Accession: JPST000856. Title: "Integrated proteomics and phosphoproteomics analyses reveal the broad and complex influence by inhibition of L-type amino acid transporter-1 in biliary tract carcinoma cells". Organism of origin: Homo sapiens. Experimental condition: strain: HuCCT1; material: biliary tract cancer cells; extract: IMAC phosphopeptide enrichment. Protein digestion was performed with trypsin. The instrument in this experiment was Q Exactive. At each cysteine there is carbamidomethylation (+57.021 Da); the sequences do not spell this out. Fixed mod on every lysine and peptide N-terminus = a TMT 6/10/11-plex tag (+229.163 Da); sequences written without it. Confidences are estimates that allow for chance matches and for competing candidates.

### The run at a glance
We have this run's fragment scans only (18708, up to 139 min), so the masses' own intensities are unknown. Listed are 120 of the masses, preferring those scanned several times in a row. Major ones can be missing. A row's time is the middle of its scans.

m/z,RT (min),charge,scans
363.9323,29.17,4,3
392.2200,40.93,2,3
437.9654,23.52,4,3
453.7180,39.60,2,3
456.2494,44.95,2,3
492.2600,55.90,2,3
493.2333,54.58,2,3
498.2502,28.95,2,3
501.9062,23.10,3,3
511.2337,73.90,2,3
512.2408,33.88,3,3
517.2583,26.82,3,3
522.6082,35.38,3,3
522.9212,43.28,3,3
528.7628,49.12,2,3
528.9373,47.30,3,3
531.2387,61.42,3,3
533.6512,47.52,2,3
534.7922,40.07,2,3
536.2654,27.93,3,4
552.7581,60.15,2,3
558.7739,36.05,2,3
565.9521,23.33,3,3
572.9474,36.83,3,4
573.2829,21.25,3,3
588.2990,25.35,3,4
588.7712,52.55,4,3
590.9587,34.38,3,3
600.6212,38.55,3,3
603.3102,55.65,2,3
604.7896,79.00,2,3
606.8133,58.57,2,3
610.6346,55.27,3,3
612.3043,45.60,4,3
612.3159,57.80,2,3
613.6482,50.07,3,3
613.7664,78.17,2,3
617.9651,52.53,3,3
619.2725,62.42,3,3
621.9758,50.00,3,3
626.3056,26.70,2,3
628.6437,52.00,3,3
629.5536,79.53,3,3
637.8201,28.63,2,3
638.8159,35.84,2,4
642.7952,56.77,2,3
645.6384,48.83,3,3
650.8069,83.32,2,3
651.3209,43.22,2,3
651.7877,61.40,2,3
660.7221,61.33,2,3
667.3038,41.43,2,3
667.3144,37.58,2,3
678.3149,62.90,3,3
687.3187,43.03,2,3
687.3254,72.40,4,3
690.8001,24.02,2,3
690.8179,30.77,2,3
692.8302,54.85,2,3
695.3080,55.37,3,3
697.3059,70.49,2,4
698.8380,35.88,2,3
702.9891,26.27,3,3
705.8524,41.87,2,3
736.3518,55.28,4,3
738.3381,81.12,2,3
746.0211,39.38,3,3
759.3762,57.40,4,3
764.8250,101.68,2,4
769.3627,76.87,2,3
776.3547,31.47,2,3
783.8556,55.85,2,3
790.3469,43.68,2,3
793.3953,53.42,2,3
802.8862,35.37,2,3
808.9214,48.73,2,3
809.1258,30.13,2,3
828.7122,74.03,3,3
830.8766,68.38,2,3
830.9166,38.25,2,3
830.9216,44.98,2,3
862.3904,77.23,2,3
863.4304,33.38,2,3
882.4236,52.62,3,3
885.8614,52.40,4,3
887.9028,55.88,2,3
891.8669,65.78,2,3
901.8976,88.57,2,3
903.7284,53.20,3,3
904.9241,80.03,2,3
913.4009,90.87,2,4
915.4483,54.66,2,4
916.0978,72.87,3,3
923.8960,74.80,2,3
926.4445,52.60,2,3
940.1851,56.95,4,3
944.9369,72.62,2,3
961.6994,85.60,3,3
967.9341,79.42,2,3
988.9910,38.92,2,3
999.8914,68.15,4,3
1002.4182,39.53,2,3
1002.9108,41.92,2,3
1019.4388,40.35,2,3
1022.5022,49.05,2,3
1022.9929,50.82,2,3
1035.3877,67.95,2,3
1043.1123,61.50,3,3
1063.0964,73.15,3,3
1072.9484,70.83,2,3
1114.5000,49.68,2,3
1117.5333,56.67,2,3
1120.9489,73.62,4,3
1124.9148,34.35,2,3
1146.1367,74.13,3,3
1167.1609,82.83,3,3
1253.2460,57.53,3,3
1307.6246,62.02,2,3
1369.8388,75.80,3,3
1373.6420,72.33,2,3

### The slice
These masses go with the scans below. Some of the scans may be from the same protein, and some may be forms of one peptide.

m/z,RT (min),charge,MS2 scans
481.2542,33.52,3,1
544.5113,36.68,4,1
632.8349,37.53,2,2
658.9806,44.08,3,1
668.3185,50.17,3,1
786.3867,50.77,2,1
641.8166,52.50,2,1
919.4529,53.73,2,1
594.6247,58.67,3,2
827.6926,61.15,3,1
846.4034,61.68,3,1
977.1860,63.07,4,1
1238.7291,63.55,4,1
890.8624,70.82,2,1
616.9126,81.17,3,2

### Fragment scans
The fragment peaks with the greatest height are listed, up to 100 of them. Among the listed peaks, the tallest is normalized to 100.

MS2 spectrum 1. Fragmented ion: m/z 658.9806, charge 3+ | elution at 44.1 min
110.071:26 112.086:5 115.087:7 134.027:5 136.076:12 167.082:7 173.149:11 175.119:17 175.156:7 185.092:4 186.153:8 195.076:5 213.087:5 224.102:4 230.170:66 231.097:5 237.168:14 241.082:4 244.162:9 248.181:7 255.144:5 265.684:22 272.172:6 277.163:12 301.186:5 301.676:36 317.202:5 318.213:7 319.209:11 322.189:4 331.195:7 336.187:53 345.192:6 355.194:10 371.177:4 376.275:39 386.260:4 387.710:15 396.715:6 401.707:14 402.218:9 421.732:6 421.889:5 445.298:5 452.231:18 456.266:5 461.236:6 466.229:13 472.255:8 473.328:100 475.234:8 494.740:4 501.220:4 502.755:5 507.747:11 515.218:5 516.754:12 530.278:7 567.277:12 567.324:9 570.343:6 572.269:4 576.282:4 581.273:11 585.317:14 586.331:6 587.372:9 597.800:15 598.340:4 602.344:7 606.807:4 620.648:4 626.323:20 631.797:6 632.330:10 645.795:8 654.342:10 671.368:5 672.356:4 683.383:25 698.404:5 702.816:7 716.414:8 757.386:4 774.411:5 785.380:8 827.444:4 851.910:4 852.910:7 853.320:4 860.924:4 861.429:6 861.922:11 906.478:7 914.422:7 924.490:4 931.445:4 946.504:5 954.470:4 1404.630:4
Assignments: 376.275 y1+, 473.328 y2+, 237.168 y2++, 587.372 y3+, 716.414 y4+, 946.504 y6+, 244.162 b2++, 602.344 b3+, 301.676 b3++, 515.218 b6++, 570.343 y3-NH3+, 698.404 y4-H2O+, 827.444 y5-H2O+, 585.317 b3-NH3+, 671.368 b4-H3PO4+, 336.187 b4-H3PO4++, 401.707 b5-H3PO4++, 931.445 b6-H3PO4+, 466.229 b6-H3PO4++, 516.754 b7-H3PO4++, 581.273 b8-H3PO4++, 645.795 b9-H3PO4++, 1404.630 b10-H3PO4+, 702.816 b10-H3PO4++, 626.323 precursor-H3PO4+++, 112.086 imm(R-NH3), 230.170 intact tag
Hits:
* TRDS(+79.97)METEENPK [confident]
Source protein: Solute carrier family 22 member 4 (SLC22A4, Q9H015)

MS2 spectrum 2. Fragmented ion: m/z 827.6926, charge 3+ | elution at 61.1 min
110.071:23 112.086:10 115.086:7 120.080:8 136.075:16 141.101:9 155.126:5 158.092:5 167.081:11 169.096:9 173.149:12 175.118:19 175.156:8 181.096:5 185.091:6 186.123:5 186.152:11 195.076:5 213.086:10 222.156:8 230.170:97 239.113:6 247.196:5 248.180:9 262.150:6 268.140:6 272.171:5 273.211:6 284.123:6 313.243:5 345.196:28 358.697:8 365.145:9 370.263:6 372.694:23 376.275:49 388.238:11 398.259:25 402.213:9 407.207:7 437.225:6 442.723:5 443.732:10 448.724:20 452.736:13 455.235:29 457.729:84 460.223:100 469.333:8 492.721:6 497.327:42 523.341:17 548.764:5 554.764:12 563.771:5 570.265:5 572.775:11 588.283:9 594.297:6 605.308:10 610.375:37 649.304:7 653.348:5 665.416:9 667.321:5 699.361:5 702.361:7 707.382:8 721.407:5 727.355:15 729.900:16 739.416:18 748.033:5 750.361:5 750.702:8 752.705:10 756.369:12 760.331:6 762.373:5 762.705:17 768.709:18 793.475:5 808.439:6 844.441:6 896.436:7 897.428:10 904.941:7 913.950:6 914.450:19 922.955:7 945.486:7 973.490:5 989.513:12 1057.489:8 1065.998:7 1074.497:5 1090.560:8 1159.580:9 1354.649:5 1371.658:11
Assignments: 376.275 y1+, 523.341 y2+, 610.375 y3+, 739.416 y4+, 989.513 y6+, 1090.560 y7+, 345.196 b1+, 460.223 b2+, 588.283 b3+, 372.694 b4++, 721.407 y4-H2O+, 808.439 y5-H2O+, 1159.580 y8-H3PO4+, 1371.658 y10-H3PO4+, 570.265 b3-H2O+, 727.355 b4-NH3+, 407.207 b5-H2O++, 914.450 b6-H3PO4+, 457.729 b6-H3PO4++, 563.771 b8-H3PO4++, 112.086 imm(R-NH3), 120.080 imm(F), 136.075 imm(Y), 230.170 intact tag
Hits:
* DDQRST(+79.97)PDS(+79.97)TYSESFK [possible]
* DDQRS(+79.97)TPDS(+79.97)TYSESFK [unlikely]
* DDQRST(+79.97)PDST(+79.97)YSESFK [unlikely]
Source protein: Grainyhead-like protein 2 homolog (GRHL2, Q6ISB3)

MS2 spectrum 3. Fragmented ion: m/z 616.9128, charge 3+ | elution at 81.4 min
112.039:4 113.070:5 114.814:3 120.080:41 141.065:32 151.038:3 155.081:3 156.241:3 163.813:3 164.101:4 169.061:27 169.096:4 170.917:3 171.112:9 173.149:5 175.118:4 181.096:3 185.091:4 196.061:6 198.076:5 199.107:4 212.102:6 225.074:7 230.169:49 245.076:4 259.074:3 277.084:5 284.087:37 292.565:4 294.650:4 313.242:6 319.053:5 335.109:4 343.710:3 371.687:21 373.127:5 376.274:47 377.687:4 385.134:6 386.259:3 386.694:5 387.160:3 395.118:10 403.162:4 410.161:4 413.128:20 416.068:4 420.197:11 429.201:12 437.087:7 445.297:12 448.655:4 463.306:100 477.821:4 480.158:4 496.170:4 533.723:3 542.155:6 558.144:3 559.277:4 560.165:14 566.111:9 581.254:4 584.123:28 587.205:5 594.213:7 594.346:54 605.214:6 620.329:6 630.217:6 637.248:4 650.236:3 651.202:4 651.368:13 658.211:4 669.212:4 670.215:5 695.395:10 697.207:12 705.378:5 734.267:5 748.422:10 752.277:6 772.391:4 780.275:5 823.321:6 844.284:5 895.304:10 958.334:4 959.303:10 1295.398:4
Assignments: nothing assigned
Hits: no confident match

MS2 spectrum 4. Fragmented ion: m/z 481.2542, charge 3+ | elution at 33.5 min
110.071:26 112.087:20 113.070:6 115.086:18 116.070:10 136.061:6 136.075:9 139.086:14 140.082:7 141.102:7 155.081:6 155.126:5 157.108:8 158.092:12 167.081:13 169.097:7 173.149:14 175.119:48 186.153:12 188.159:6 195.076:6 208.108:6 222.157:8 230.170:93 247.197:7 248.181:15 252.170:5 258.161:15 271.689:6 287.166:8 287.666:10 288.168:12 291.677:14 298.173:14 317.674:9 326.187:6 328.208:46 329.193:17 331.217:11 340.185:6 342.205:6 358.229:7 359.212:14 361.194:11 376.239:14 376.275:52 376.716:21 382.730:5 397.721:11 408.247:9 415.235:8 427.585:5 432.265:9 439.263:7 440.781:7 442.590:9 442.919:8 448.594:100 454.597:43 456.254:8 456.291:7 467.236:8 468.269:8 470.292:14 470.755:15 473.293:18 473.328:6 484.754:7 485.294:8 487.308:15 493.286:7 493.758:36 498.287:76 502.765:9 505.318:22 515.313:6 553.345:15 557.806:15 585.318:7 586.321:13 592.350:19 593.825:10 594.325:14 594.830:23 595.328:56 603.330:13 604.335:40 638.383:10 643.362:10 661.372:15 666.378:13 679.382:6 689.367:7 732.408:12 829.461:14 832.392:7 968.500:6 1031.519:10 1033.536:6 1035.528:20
Assignments: 376.275 y1+, 505.318 y2+, 592.350 y3+, 359.212 b1+, 515.313 b2+, 258.161 b2++, 342.205 b4++, 487.308 y2-H2O+, 288.168 y3-NH3++, 661.372 y4-H3PO4+, 732.408 y5-H3PO4+, 829.461 y6-H3PO4+, 415.235 y6-H3PO4++, 493.286 y7-H3PO4++, 498.287 b2-NH3+, 298.173 b3-NH3++, 666.378 b4-NH3+, 832.392 b5-H2O+, 376.716 b5-H3PO4++, 968.500 b7-H3PO4+, 484.754 b7-H3PO4++, 331.217 a1+, 448.594 precursor-H3PO4+++, 112.087 imm(R-NH3), 230.170 intact tag
Hits:
* ERPAS(+79.97)SEK [confident]
Source protein: Death-inducer obliterator 1 (DIDO1, Q9BTC0)

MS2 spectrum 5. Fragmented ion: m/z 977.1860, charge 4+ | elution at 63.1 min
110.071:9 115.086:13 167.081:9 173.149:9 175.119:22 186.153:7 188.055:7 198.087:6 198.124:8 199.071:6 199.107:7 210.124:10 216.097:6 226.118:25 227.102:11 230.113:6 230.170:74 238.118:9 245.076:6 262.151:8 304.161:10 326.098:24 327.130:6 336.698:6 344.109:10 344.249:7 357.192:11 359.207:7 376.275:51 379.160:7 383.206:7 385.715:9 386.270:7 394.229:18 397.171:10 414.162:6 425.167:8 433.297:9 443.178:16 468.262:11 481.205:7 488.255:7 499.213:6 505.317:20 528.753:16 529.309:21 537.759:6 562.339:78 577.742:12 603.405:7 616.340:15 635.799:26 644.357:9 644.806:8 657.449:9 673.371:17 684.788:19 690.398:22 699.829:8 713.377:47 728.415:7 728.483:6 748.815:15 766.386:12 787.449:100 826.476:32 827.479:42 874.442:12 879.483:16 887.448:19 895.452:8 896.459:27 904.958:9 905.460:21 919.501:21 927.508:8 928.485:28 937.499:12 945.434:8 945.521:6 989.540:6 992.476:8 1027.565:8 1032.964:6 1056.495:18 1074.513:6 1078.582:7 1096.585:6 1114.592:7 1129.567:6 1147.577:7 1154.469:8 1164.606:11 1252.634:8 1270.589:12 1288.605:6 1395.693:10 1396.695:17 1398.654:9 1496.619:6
Assignments: 376.275 y1+, 505.317 y2+, 562.339 y3+, 690.398 y4+, 787.449 y5+, 394.229 y5++, 945.521 y7+, 1147.577 y9+, 386.270 b1+, 644.357 b3+, 1154.469 b7+, 577.742 b7++, 684.788 b9++, 1496.619 b10+, 748.815 b10++, 673.371 y4-NH3+, 336.698 y4-H2O++, 385.715 y5-NH3++, 927.508 y7-H2O+, 928.485 y7-NH3+, 1129.567 y9-H2O+, 713.377 b4-H3PO4+, 357.192 b4-H3PO4++, 397.171 b4-H2O++, 1056.495 b7-H3PO4+, 528.753 b7-H3PO4++, 1270.589 b9-H3PO4+, 635.799 b9-H3PO4++, 1398.654 b10-H3PO4+, 699.829 b10-H3PO4++, 198.087 int QS-H2O, 198.124 int QP-CO, 199.107 int TP, 216.097 int QS, 226.118 int QP, 230.113 int TQ, 499.213 int PSAQD, 230.170 intact tag
Hits:
* REES(+79.97)PMDVDQPS(+79.97)PSAQDTQSIASDGTPQGEK [likely]
* REES(+79.97)PMDVDQPSPS(+79.97)AQDTQSIASDGTPQGEK [unlikely]
* REES(+79.97)PMDVDQPSPSAQDTQS(+79.97)IASDGTPQGEK [unlikely]
* REES(+79.97)PMDVDQPSPSAQDT(+79.97)QSIASDGTPQGEK [unlikely]
Source protein: E3 ubiquitin-protein ligase HUWE1 (HUWE1, Q7Z6Z7)

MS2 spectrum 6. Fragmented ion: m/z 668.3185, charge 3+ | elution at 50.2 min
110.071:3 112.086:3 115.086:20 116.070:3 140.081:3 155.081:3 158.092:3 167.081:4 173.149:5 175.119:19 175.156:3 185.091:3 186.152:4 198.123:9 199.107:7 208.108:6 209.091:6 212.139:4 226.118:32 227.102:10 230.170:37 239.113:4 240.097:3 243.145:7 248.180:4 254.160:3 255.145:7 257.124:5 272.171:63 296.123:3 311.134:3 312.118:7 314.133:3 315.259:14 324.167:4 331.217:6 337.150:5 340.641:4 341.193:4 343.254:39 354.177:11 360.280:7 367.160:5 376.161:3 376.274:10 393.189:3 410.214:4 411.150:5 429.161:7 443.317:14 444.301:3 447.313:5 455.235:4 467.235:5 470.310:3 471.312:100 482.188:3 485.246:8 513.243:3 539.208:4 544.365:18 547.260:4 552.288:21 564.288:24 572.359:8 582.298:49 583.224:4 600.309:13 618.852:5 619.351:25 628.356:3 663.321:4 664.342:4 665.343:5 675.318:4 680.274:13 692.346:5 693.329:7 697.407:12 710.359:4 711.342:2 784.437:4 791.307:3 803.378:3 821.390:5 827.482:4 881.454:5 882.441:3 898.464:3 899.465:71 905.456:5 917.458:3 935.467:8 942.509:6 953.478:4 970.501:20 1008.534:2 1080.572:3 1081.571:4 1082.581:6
Assignments: 175.119 y1+, 272.171 y2+, 583.224 y5+, 680.274 y6+, 340.641 y6++, 343.254 b1+, 471.312 b2+, 697.407 b4+, 784.437 b5+, 899.465 b6+, 970.501 b7+, 158.092 y1-NH3+, 254.160 y2-H2O+, 255.145 y2-NH3+, 341.193 y3-H3PO4+, 485.246 y5-H3PO4+, 582.298 y6-H3PO4+, 710.359 y7-H3PO4+, 791.307 y7-NH3+, 935.467 y9-H3PO4+, 881.454 b6-H2O+, 882.441 b6-NH3+, 953.478 b7-NH3+, 315.259 a1+, 443.317 a2+, 942.509 a7+, 155.081 int PG, 198.123 int QP-CO, 199.107 int PE-CO, 209.091 int PE-H2O, 226.118 int QP, 227.102 int PE, 257.124 int QQ, 296.123 int PES-H2O, 314.133 int PES, 354.177 int PQQ, 429.161 int PESD, 112.086 imm(R-NH3), 230.170 intact tag
Hits:
* LQPESDAPQQPGSS(+79.97)PR [probable]
Source protein: Nuclear receptor corepressor 2 (NCOR2, Q9Y618)

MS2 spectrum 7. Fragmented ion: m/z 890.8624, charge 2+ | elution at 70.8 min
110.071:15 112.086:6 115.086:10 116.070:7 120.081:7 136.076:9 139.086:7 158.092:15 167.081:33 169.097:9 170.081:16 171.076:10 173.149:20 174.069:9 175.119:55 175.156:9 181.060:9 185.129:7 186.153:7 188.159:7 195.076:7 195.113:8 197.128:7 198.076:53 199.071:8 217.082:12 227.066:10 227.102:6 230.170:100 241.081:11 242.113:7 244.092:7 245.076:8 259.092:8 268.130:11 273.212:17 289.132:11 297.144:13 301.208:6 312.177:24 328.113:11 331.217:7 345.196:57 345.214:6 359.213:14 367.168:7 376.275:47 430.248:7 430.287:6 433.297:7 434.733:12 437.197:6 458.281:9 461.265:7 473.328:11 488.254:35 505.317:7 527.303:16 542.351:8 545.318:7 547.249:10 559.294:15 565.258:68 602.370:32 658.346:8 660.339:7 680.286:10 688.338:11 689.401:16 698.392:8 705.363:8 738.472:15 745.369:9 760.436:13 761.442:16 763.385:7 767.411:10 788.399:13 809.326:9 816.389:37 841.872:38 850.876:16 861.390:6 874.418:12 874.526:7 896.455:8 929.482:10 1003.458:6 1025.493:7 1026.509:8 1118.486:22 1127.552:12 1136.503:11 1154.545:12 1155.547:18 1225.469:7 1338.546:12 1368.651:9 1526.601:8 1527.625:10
Assignments: 175.119 y1+, 437.197 y3+, 565.258 y4+, 680.286 y5+, 809.326 y6+, 345.196 b1+, 458.281 b2+, 545.318 b3+, 158.092 y1-NH3+, 289.132 y2-NH3+, 547.249 y4-H2O+, 1225.469 y10-H3PO4+, 1338.546 y11-H3PO4+, 527.303 b3-H2O+, 658.346 b4-H2O+, 745.369 b5-H3PO4+, 874.418 b6-H3PO4+, 1003.458 b7-H3PO4+, 1118.486 b8-H3PO4+, 430.287 a2+, 841.872 precursor-H3PO4++, 112.086 imm(R-NH3), 230.170 intact tag
Hits:
* DLSMS(+79.97)EEDQMMR [possible]
* DLS(+79.97)MSEEDQMMR [unlikely]
Source protein: E3 ubiquitin-protein ligase HUWE1 (HUWE1, Q7Z6Z7)

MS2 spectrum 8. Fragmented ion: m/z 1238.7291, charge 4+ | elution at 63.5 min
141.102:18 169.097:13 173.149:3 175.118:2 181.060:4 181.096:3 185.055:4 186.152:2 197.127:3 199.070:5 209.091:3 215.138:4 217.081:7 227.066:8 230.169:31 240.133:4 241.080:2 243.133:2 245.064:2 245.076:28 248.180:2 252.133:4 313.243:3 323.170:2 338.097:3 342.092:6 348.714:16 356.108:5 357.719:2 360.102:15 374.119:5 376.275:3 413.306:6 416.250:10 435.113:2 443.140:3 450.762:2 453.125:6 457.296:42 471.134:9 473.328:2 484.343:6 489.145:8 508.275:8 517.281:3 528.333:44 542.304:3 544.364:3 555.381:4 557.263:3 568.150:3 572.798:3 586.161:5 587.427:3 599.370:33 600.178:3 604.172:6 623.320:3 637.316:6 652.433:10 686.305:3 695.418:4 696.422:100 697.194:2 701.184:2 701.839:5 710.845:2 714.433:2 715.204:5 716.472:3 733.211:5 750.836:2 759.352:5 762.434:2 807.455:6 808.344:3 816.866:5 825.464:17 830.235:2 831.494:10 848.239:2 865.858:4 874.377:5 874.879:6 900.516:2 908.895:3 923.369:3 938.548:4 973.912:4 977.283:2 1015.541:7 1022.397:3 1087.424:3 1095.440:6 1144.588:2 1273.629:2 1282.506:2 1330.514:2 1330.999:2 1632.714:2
Assignments: nothing assigned
Hits: unidentified

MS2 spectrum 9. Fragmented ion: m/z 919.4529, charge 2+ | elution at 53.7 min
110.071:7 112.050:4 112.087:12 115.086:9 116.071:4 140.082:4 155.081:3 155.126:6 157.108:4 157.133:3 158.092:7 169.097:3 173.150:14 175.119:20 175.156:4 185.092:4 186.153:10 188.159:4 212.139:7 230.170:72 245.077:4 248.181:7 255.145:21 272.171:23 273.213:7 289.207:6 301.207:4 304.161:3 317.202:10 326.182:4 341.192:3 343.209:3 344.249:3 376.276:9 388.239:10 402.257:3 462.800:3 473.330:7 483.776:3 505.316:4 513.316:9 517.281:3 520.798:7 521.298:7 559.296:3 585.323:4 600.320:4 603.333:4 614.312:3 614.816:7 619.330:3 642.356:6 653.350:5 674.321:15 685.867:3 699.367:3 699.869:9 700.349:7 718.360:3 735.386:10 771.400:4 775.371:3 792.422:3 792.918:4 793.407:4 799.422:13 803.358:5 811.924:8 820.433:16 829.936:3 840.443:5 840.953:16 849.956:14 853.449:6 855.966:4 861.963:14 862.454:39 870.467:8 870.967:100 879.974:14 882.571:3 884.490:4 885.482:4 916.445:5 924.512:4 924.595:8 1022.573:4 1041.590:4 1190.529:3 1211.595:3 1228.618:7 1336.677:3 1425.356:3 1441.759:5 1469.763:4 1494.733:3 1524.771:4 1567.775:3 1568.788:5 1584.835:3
Assignments: 175.119 y1+, 272.171 y2+, 343.209 y3+, 513.316 y5+, 642.356 y6+, 771.400 y7+, 884.490 y8+, 520.798 y9++, 317.202 b1+, 388.239 b2+, 157.108 y1-H2O+, 158.092 y1-NH3+, 255.145 y2-NH3+, 326.182 y3-NH3+, 1022.573 y9-H2O+, 585.323 b4-H3PO4+, 700.349 b5-H3PO4+, 614.312 b9-H3PO4++, 699.367 b11-H3PO4++, 289.207 a1+, 870.467 precursor-H3PO4++, 112.087 imm(R-NH3), 230.170 intact tag, 521.298 y9++ 13C
Hits:
* SAS(+79.97)QDRLEEVAAPR [confident]
Source protein: Rho GTPase-activating protein 23 (ARHGAP23, Q9P227)

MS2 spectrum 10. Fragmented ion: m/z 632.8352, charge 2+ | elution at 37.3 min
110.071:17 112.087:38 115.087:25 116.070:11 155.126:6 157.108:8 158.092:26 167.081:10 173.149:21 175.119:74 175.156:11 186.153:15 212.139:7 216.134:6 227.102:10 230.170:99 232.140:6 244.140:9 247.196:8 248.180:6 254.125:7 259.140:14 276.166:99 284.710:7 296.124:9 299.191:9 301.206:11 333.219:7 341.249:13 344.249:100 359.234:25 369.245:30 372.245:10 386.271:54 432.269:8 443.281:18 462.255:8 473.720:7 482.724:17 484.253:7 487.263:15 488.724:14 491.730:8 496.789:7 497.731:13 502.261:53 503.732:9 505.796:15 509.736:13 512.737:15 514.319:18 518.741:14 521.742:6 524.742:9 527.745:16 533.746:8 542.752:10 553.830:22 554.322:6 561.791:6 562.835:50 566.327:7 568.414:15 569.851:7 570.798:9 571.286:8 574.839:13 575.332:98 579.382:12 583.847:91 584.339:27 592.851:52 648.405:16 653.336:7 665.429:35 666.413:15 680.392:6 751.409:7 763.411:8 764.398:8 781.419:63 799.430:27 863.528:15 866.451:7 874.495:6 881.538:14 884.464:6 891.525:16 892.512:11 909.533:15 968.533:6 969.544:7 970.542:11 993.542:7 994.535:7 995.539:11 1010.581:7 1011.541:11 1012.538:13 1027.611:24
Assignments: 175.119 y1+, 276.166 y2+, 502.261 y4+, 386.271 b1+, 763.411 b4+, 157.108 y1-H2O+, 158.092 y1-NH3+, 259.140 y2-NH3+, 484.253 y4-H2O+, 571.286 y5-H3PO4+, 781.419 y7-H3PO4+, 579.382 b3-NH3+, 665.429 b4-H3PO4+, 333.219 b4-H3PO4++, 891.525 b6-H3PO4+, 496.789 b7-H3PO4++, 568.414 a3+, 583.847 precursor-H3PO4++, 112.087 imm(R-NH3), 230.170 intact tag
Hits:
* RPLS(+79.97)PETR [confident]
Source protein: Rho GTPase-activating protein 23 (ARHGAP23, Q9P227)

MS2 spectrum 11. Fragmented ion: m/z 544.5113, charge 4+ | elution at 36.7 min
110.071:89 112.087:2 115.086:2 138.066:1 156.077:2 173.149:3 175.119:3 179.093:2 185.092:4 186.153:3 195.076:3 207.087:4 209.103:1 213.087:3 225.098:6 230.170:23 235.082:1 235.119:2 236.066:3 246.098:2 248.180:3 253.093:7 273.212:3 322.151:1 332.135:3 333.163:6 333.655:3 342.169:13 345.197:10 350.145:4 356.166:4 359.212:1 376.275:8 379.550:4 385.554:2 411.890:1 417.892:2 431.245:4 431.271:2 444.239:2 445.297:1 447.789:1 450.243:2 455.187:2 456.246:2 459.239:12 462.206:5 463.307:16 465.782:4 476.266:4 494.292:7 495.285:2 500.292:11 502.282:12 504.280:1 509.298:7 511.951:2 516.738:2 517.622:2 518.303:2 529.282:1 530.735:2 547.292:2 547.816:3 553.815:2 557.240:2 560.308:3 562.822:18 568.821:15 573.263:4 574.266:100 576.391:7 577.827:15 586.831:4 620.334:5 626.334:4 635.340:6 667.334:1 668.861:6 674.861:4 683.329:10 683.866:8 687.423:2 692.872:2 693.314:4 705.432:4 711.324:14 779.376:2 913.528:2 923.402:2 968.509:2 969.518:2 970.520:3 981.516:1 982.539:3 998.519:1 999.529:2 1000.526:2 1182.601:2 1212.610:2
Assignments: 376.275 y1+, 463.307 y2+, 576.391 y3+, 705.432 y4+, 431.271 y5++, 345.197 b1+, 459.239 b2+, 574.266 b3+, 711.324 b4+, 356.166 b4++, 923.402 b6+, 462.206 b6++, 530.735 b7++, 445.297 y2-H2O+, 687.423 y4-H2O+, 465.782 y6-H3PO4++, 509.298 y7-H3PO4++, 577.827 y8-H3PO4++, 635.340 y9-H3PO4++, 683.866 y10-H3PO4++, 557.240 b3-NH3+, 693.314 b4-H2O+, 431.245 a2+, 683.329 a4+, 185.092 int PD-CO, 207.087 int HS-H2O, 213.087 int PD, 225.098 int HS, 235.119 int HP, 253.093 int DH, 350.145 int DHP, 110.071 imm(H), 112.087 imm(R-NH3), 230.170 intact tag
Hits:
* DNDHPDHSS(+79.97)RELSK [probable]
* DNDHPDHS(+79.97)SRELSK [unlikely]
Source protein: Alpha-(1,6)-fucosyltransferase (FUT8, Q9BYC5)

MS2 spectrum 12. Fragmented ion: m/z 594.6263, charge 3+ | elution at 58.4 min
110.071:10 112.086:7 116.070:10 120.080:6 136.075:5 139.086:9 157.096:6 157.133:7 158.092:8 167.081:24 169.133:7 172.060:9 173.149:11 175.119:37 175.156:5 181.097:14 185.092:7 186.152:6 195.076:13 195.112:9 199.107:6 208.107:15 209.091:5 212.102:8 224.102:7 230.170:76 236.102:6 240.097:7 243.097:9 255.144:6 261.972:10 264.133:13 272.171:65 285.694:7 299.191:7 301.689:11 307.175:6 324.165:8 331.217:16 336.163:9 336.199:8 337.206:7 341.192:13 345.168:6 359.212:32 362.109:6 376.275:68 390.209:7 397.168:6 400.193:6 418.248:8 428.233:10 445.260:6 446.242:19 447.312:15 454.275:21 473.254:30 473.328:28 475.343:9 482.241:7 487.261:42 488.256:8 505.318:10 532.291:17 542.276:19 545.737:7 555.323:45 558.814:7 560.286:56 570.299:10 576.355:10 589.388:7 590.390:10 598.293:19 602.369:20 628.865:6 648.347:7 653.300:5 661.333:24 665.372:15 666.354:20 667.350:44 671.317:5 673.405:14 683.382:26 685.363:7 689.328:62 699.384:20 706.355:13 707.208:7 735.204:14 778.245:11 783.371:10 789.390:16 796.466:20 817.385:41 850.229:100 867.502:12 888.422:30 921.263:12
Assignments: 175.119 y1+, 272.171 y2+, 653.300 y5+, 359.212 b1+, 473.254 b2+, 560.286 b3+, 689.328 b4+, 817.385 b5+, 888.422 b6+, 158.092 y1-NH3+, 255.144 y2-NH3+, 341.192 y3-H3PO4+, 454.275 y4-H3PO4+, 555.323 y5-H3PO4+, 683.382 y6-H3PO4+, 796.466 y7-H3PO4+, 867.502 y8-H3PO4+, 542.276 b3-H2O+, 671.317 b4-H2O+, 331.217 a1+, 445.260 a2+, 532.291 a3+, 661.333 a4+, 789.390 a5+, 112.086 imm(R-NH3), 230.170 intact tag
Hits:
* ENSEQALQTLS(+79.97)PR [confident]
Source protein: Mitochondrial antiviral-signaling protein (MAVS, Q7Z434)

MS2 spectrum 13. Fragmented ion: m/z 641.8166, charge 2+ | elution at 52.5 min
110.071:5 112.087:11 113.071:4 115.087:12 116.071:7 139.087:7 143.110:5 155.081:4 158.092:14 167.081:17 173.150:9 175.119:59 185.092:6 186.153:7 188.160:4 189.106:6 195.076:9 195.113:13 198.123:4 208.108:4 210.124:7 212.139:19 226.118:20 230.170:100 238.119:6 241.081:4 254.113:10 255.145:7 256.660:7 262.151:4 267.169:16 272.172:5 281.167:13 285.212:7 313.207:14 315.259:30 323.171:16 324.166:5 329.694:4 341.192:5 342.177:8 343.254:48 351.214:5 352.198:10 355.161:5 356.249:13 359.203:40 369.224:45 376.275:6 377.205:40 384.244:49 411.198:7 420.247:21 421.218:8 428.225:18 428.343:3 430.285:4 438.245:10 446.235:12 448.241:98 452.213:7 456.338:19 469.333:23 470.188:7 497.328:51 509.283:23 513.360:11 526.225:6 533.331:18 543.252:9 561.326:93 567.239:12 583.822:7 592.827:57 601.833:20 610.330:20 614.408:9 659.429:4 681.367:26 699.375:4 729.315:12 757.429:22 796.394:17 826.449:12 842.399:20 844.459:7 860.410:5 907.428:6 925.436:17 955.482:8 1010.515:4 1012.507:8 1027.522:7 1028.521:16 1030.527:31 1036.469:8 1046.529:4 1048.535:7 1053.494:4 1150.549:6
Assignments: 175.119 y1+, 262.151 y2+, 359.203 y3+, 343.254 b1+, 456.338 b2+, 513.360 b3+, 757.429 b5+, 158.092 y1-NH3+, 341.192 y3-H2O+, 342.177 y3-NH3+, 428.225 y4-H3PO4+, 543.252 y5-H3PO4+, 729.315 y7-H3PO4+, 842.399 y8-H3PO4+, 826.449 b6-H3PO4+, 315.259 a1+, 428.343 a2+, 592.827 precursor-H3PO4++, 112.087 imm(R-NH3), 230.170 intact tag
Hits:
* IIGEDS(+79.97)PSR [confident]
Source protein: Nuclear receptor corepressor 2 (NCOR2, Q9Y618)

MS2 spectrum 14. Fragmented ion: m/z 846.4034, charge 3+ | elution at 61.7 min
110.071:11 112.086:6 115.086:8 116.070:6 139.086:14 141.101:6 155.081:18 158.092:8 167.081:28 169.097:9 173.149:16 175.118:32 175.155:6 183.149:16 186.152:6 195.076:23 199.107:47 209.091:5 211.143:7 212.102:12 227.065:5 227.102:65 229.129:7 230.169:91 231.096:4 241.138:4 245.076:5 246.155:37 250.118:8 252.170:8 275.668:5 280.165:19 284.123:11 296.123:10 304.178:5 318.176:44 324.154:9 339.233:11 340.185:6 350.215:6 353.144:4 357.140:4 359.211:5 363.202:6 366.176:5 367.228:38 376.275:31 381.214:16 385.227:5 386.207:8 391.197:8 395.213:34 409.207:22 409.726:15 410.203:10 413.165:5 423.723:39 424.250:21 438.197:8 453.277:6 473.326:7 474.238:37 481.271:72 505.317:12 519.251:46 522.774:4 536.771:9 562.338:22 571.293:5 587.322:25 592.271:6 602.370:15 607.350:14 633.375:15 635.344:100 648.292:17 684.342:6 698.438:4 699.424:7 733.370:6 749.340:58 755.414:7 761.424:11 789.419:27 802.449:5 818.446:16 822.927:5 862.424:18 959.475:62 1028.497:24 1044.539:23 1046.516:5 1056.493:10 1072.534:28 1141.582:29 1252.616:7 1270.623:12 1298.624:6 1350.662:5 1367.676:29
Assignments: 175.118 y1+, 246.155 y2+, 519.251 y5+, 648.292 y6+, 749.340 y7+, 862.424 y8+, 959.475 y9+, 367.228 b1+, 424.250 b2+, 481.271 b3+, 241.138 b3++, 635.344 b5+, 318.176 b5++, 789.419 b7+, 395.213 b7++, 423.723 b8++, 1072.534 b10+, 536.771 b10++, 1298.624 b12+, 158.092 y1-NH3+, 229.129 y2-NH3+, 1028.497 y10-H3PO4+, 1141.582 y11-H3PO4+, 571.293 y11-H3PO4++, 1270.623 y12-H3PO4+, 1367.676 y13-H3PO4+, 684.342 y13-H3PO4++, 386.207 b7-H2O++, 339.233 a1+, 453.277 a3+, 607.350 a5+, 761.424 a7+, 1044.539 a10+, 155.081 int GP, 183.149 int PI-CO, 199.107 int PE-CO, 209.091 int PE-H2O, 211.143 int PI, 212.102 int GGP, 227.102 int PE, 231.096 int TE, 284.123 int GPE, 324.154 int PEP, 340.185 int PEL, 366.176 int PGPGG, 438.197 int PGGPE, 110.071 imm(H), 112.086 imm(R-NH3), 230.169 intact tag
Hits:
* HGGPGPGGPEPELS(+79.97)PITEGSEAR [confident]
Source protein: RelA-associated inhibitor (PPP1R13L, Q8WUF5)

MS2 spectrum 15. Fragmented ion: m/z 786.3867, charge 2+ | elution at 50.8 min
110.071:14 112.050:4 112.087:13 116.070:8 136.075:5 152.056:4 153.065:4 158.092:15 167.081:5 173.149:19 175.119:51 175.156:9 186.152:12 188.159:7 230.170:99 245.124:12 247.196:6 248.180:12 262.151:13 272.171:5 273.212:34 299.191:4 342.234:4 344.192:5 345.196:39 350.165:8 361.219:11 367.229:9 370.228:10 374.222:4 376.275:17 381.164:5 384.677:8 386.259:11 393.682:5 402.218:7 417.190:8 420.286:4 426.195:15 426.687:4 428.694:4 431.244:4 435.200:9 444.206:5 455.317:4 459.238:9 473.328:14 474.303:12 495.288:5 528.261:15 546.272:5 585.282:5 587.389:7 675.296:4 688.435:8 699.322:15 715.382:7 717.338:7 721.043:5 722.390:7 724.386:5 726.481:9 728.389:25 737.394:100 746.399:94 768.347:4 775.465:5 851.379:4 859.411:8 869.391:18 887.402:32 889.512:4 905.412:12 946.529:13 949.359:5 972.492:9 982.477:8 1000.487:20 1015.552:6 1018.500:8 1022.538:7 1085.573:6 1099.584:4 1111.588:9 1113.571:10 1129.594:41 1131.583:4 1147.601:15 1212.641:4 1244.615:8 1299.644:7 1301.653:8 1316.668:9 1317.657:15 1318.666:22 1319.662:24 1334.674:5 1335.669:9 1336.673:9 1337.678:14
Assignments: 175.119 y1+, 262.151 y2+, 361.219 y3+, 474.303 y4+, 587.389 y5+, 688.435 y6+, 775.465 y7+, 889.512 y8+, 946.529 y9+, 345.196 b1+, 402.218 b2+, 459.238 b3+, 158.092 y1-NH3+, 245.124 y2-NH3+, 344.192 y3-NH3+, 1015.552 y10-H3PO4+, 1129.594 y12-H3PO4+, 528.261 b4-H3PO4+, 585.282 b5-H3PO4+, 699.322 b6-H3PO4+, 887.402 b8-H3PO4+, 1000.487 b9-H3PO4+, 1113.571 b10-H3PO4+, 1212.641 b11-H3PO4+, 374.222 a2+, 431.244 a3+, 737.394 precursor-H3PO4++, 112.087 imm(R-NH3), 230.170 intact tag
Hits:
* DGGS(+79.97)GNSTIIVSR [confident]
Source protein: E3 ubiquitin-protein ligase HUWE1 (HUWE1, Q7Z6Z7)

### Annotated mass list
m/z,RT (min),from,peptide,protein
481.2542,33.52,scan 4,ERPAS(+79.97)SEK,DIDO1
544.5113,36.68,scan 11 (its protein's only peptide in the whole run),DNDHPDHSS(+79.97)RELSK (site uncertain),FUT8 (rests on one peptide)
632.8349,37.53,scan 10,RPLS(+79.97)PETR,ARHGAP23
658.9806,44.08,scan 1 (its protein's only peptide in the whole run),TRDS(+79.97)METEENPK,SLC22A4 (rests on one peptide)
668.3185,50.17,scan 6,LQPESDAPQQPGSS(+79.97)PR,NCOR2
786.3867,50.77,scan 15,DGGS(+79.97)GNSTIIVSR,HUWE1
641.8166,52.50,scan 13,IIGEDS(+79.97)PSR,NCOR2
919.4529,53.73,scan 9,SAS(+79.97)QDRLEEVAAPR,ARHGAP23
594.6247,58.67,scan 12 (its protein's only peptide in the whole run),ENSEQALQTLS(+79.97)PR,MAVS (rests on one peptide)
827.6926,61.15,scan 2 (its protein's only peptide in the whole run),DDQRST(+79.97)PDS(+79.97)TYSESFK (site uncertain),GRHL2 (rests on one peptide)
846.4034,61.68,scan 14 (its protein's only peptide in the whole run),HGGPGPGGPEPELS(+79.97)PITEGSEAR,PPP1R13L (rests on one peptide)
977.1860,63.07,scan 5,REES(+79.97)PMDVDQPS(+79.97)PSAQDTQSIASDGTPQGEK (site uncertain),HUWE1
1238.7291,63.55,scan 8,unknown,-
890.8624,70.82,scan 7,DLSMS(+79.97)EEDQMMR (site uncertain),HUWE1
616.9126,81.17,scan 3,unknown,-

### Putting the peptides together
- Scans 5, 7 and 15: 3 peptides of E3 ubiquitin-protein ligase HUWE1 (HUWE1, Q7Z6Z7). These scans cover residues 1366-1377, 2359-2371 and 3805-3835 of its 4374 residues.
- Scans 6 and 13: 2 peptides of Nuclear receptor corepressor 2 (NCOR2, Q9Y618). These scans cover residues 1005-1020 and 1246-1254 of its 2514 residues.
- Scans 9 and 10: 2 peptides of Rho GTPase-activating protein 23 (ARHGAP23, Q9P227). These scans cover residues 314-327 and 1390-1397 of its 1491 residues.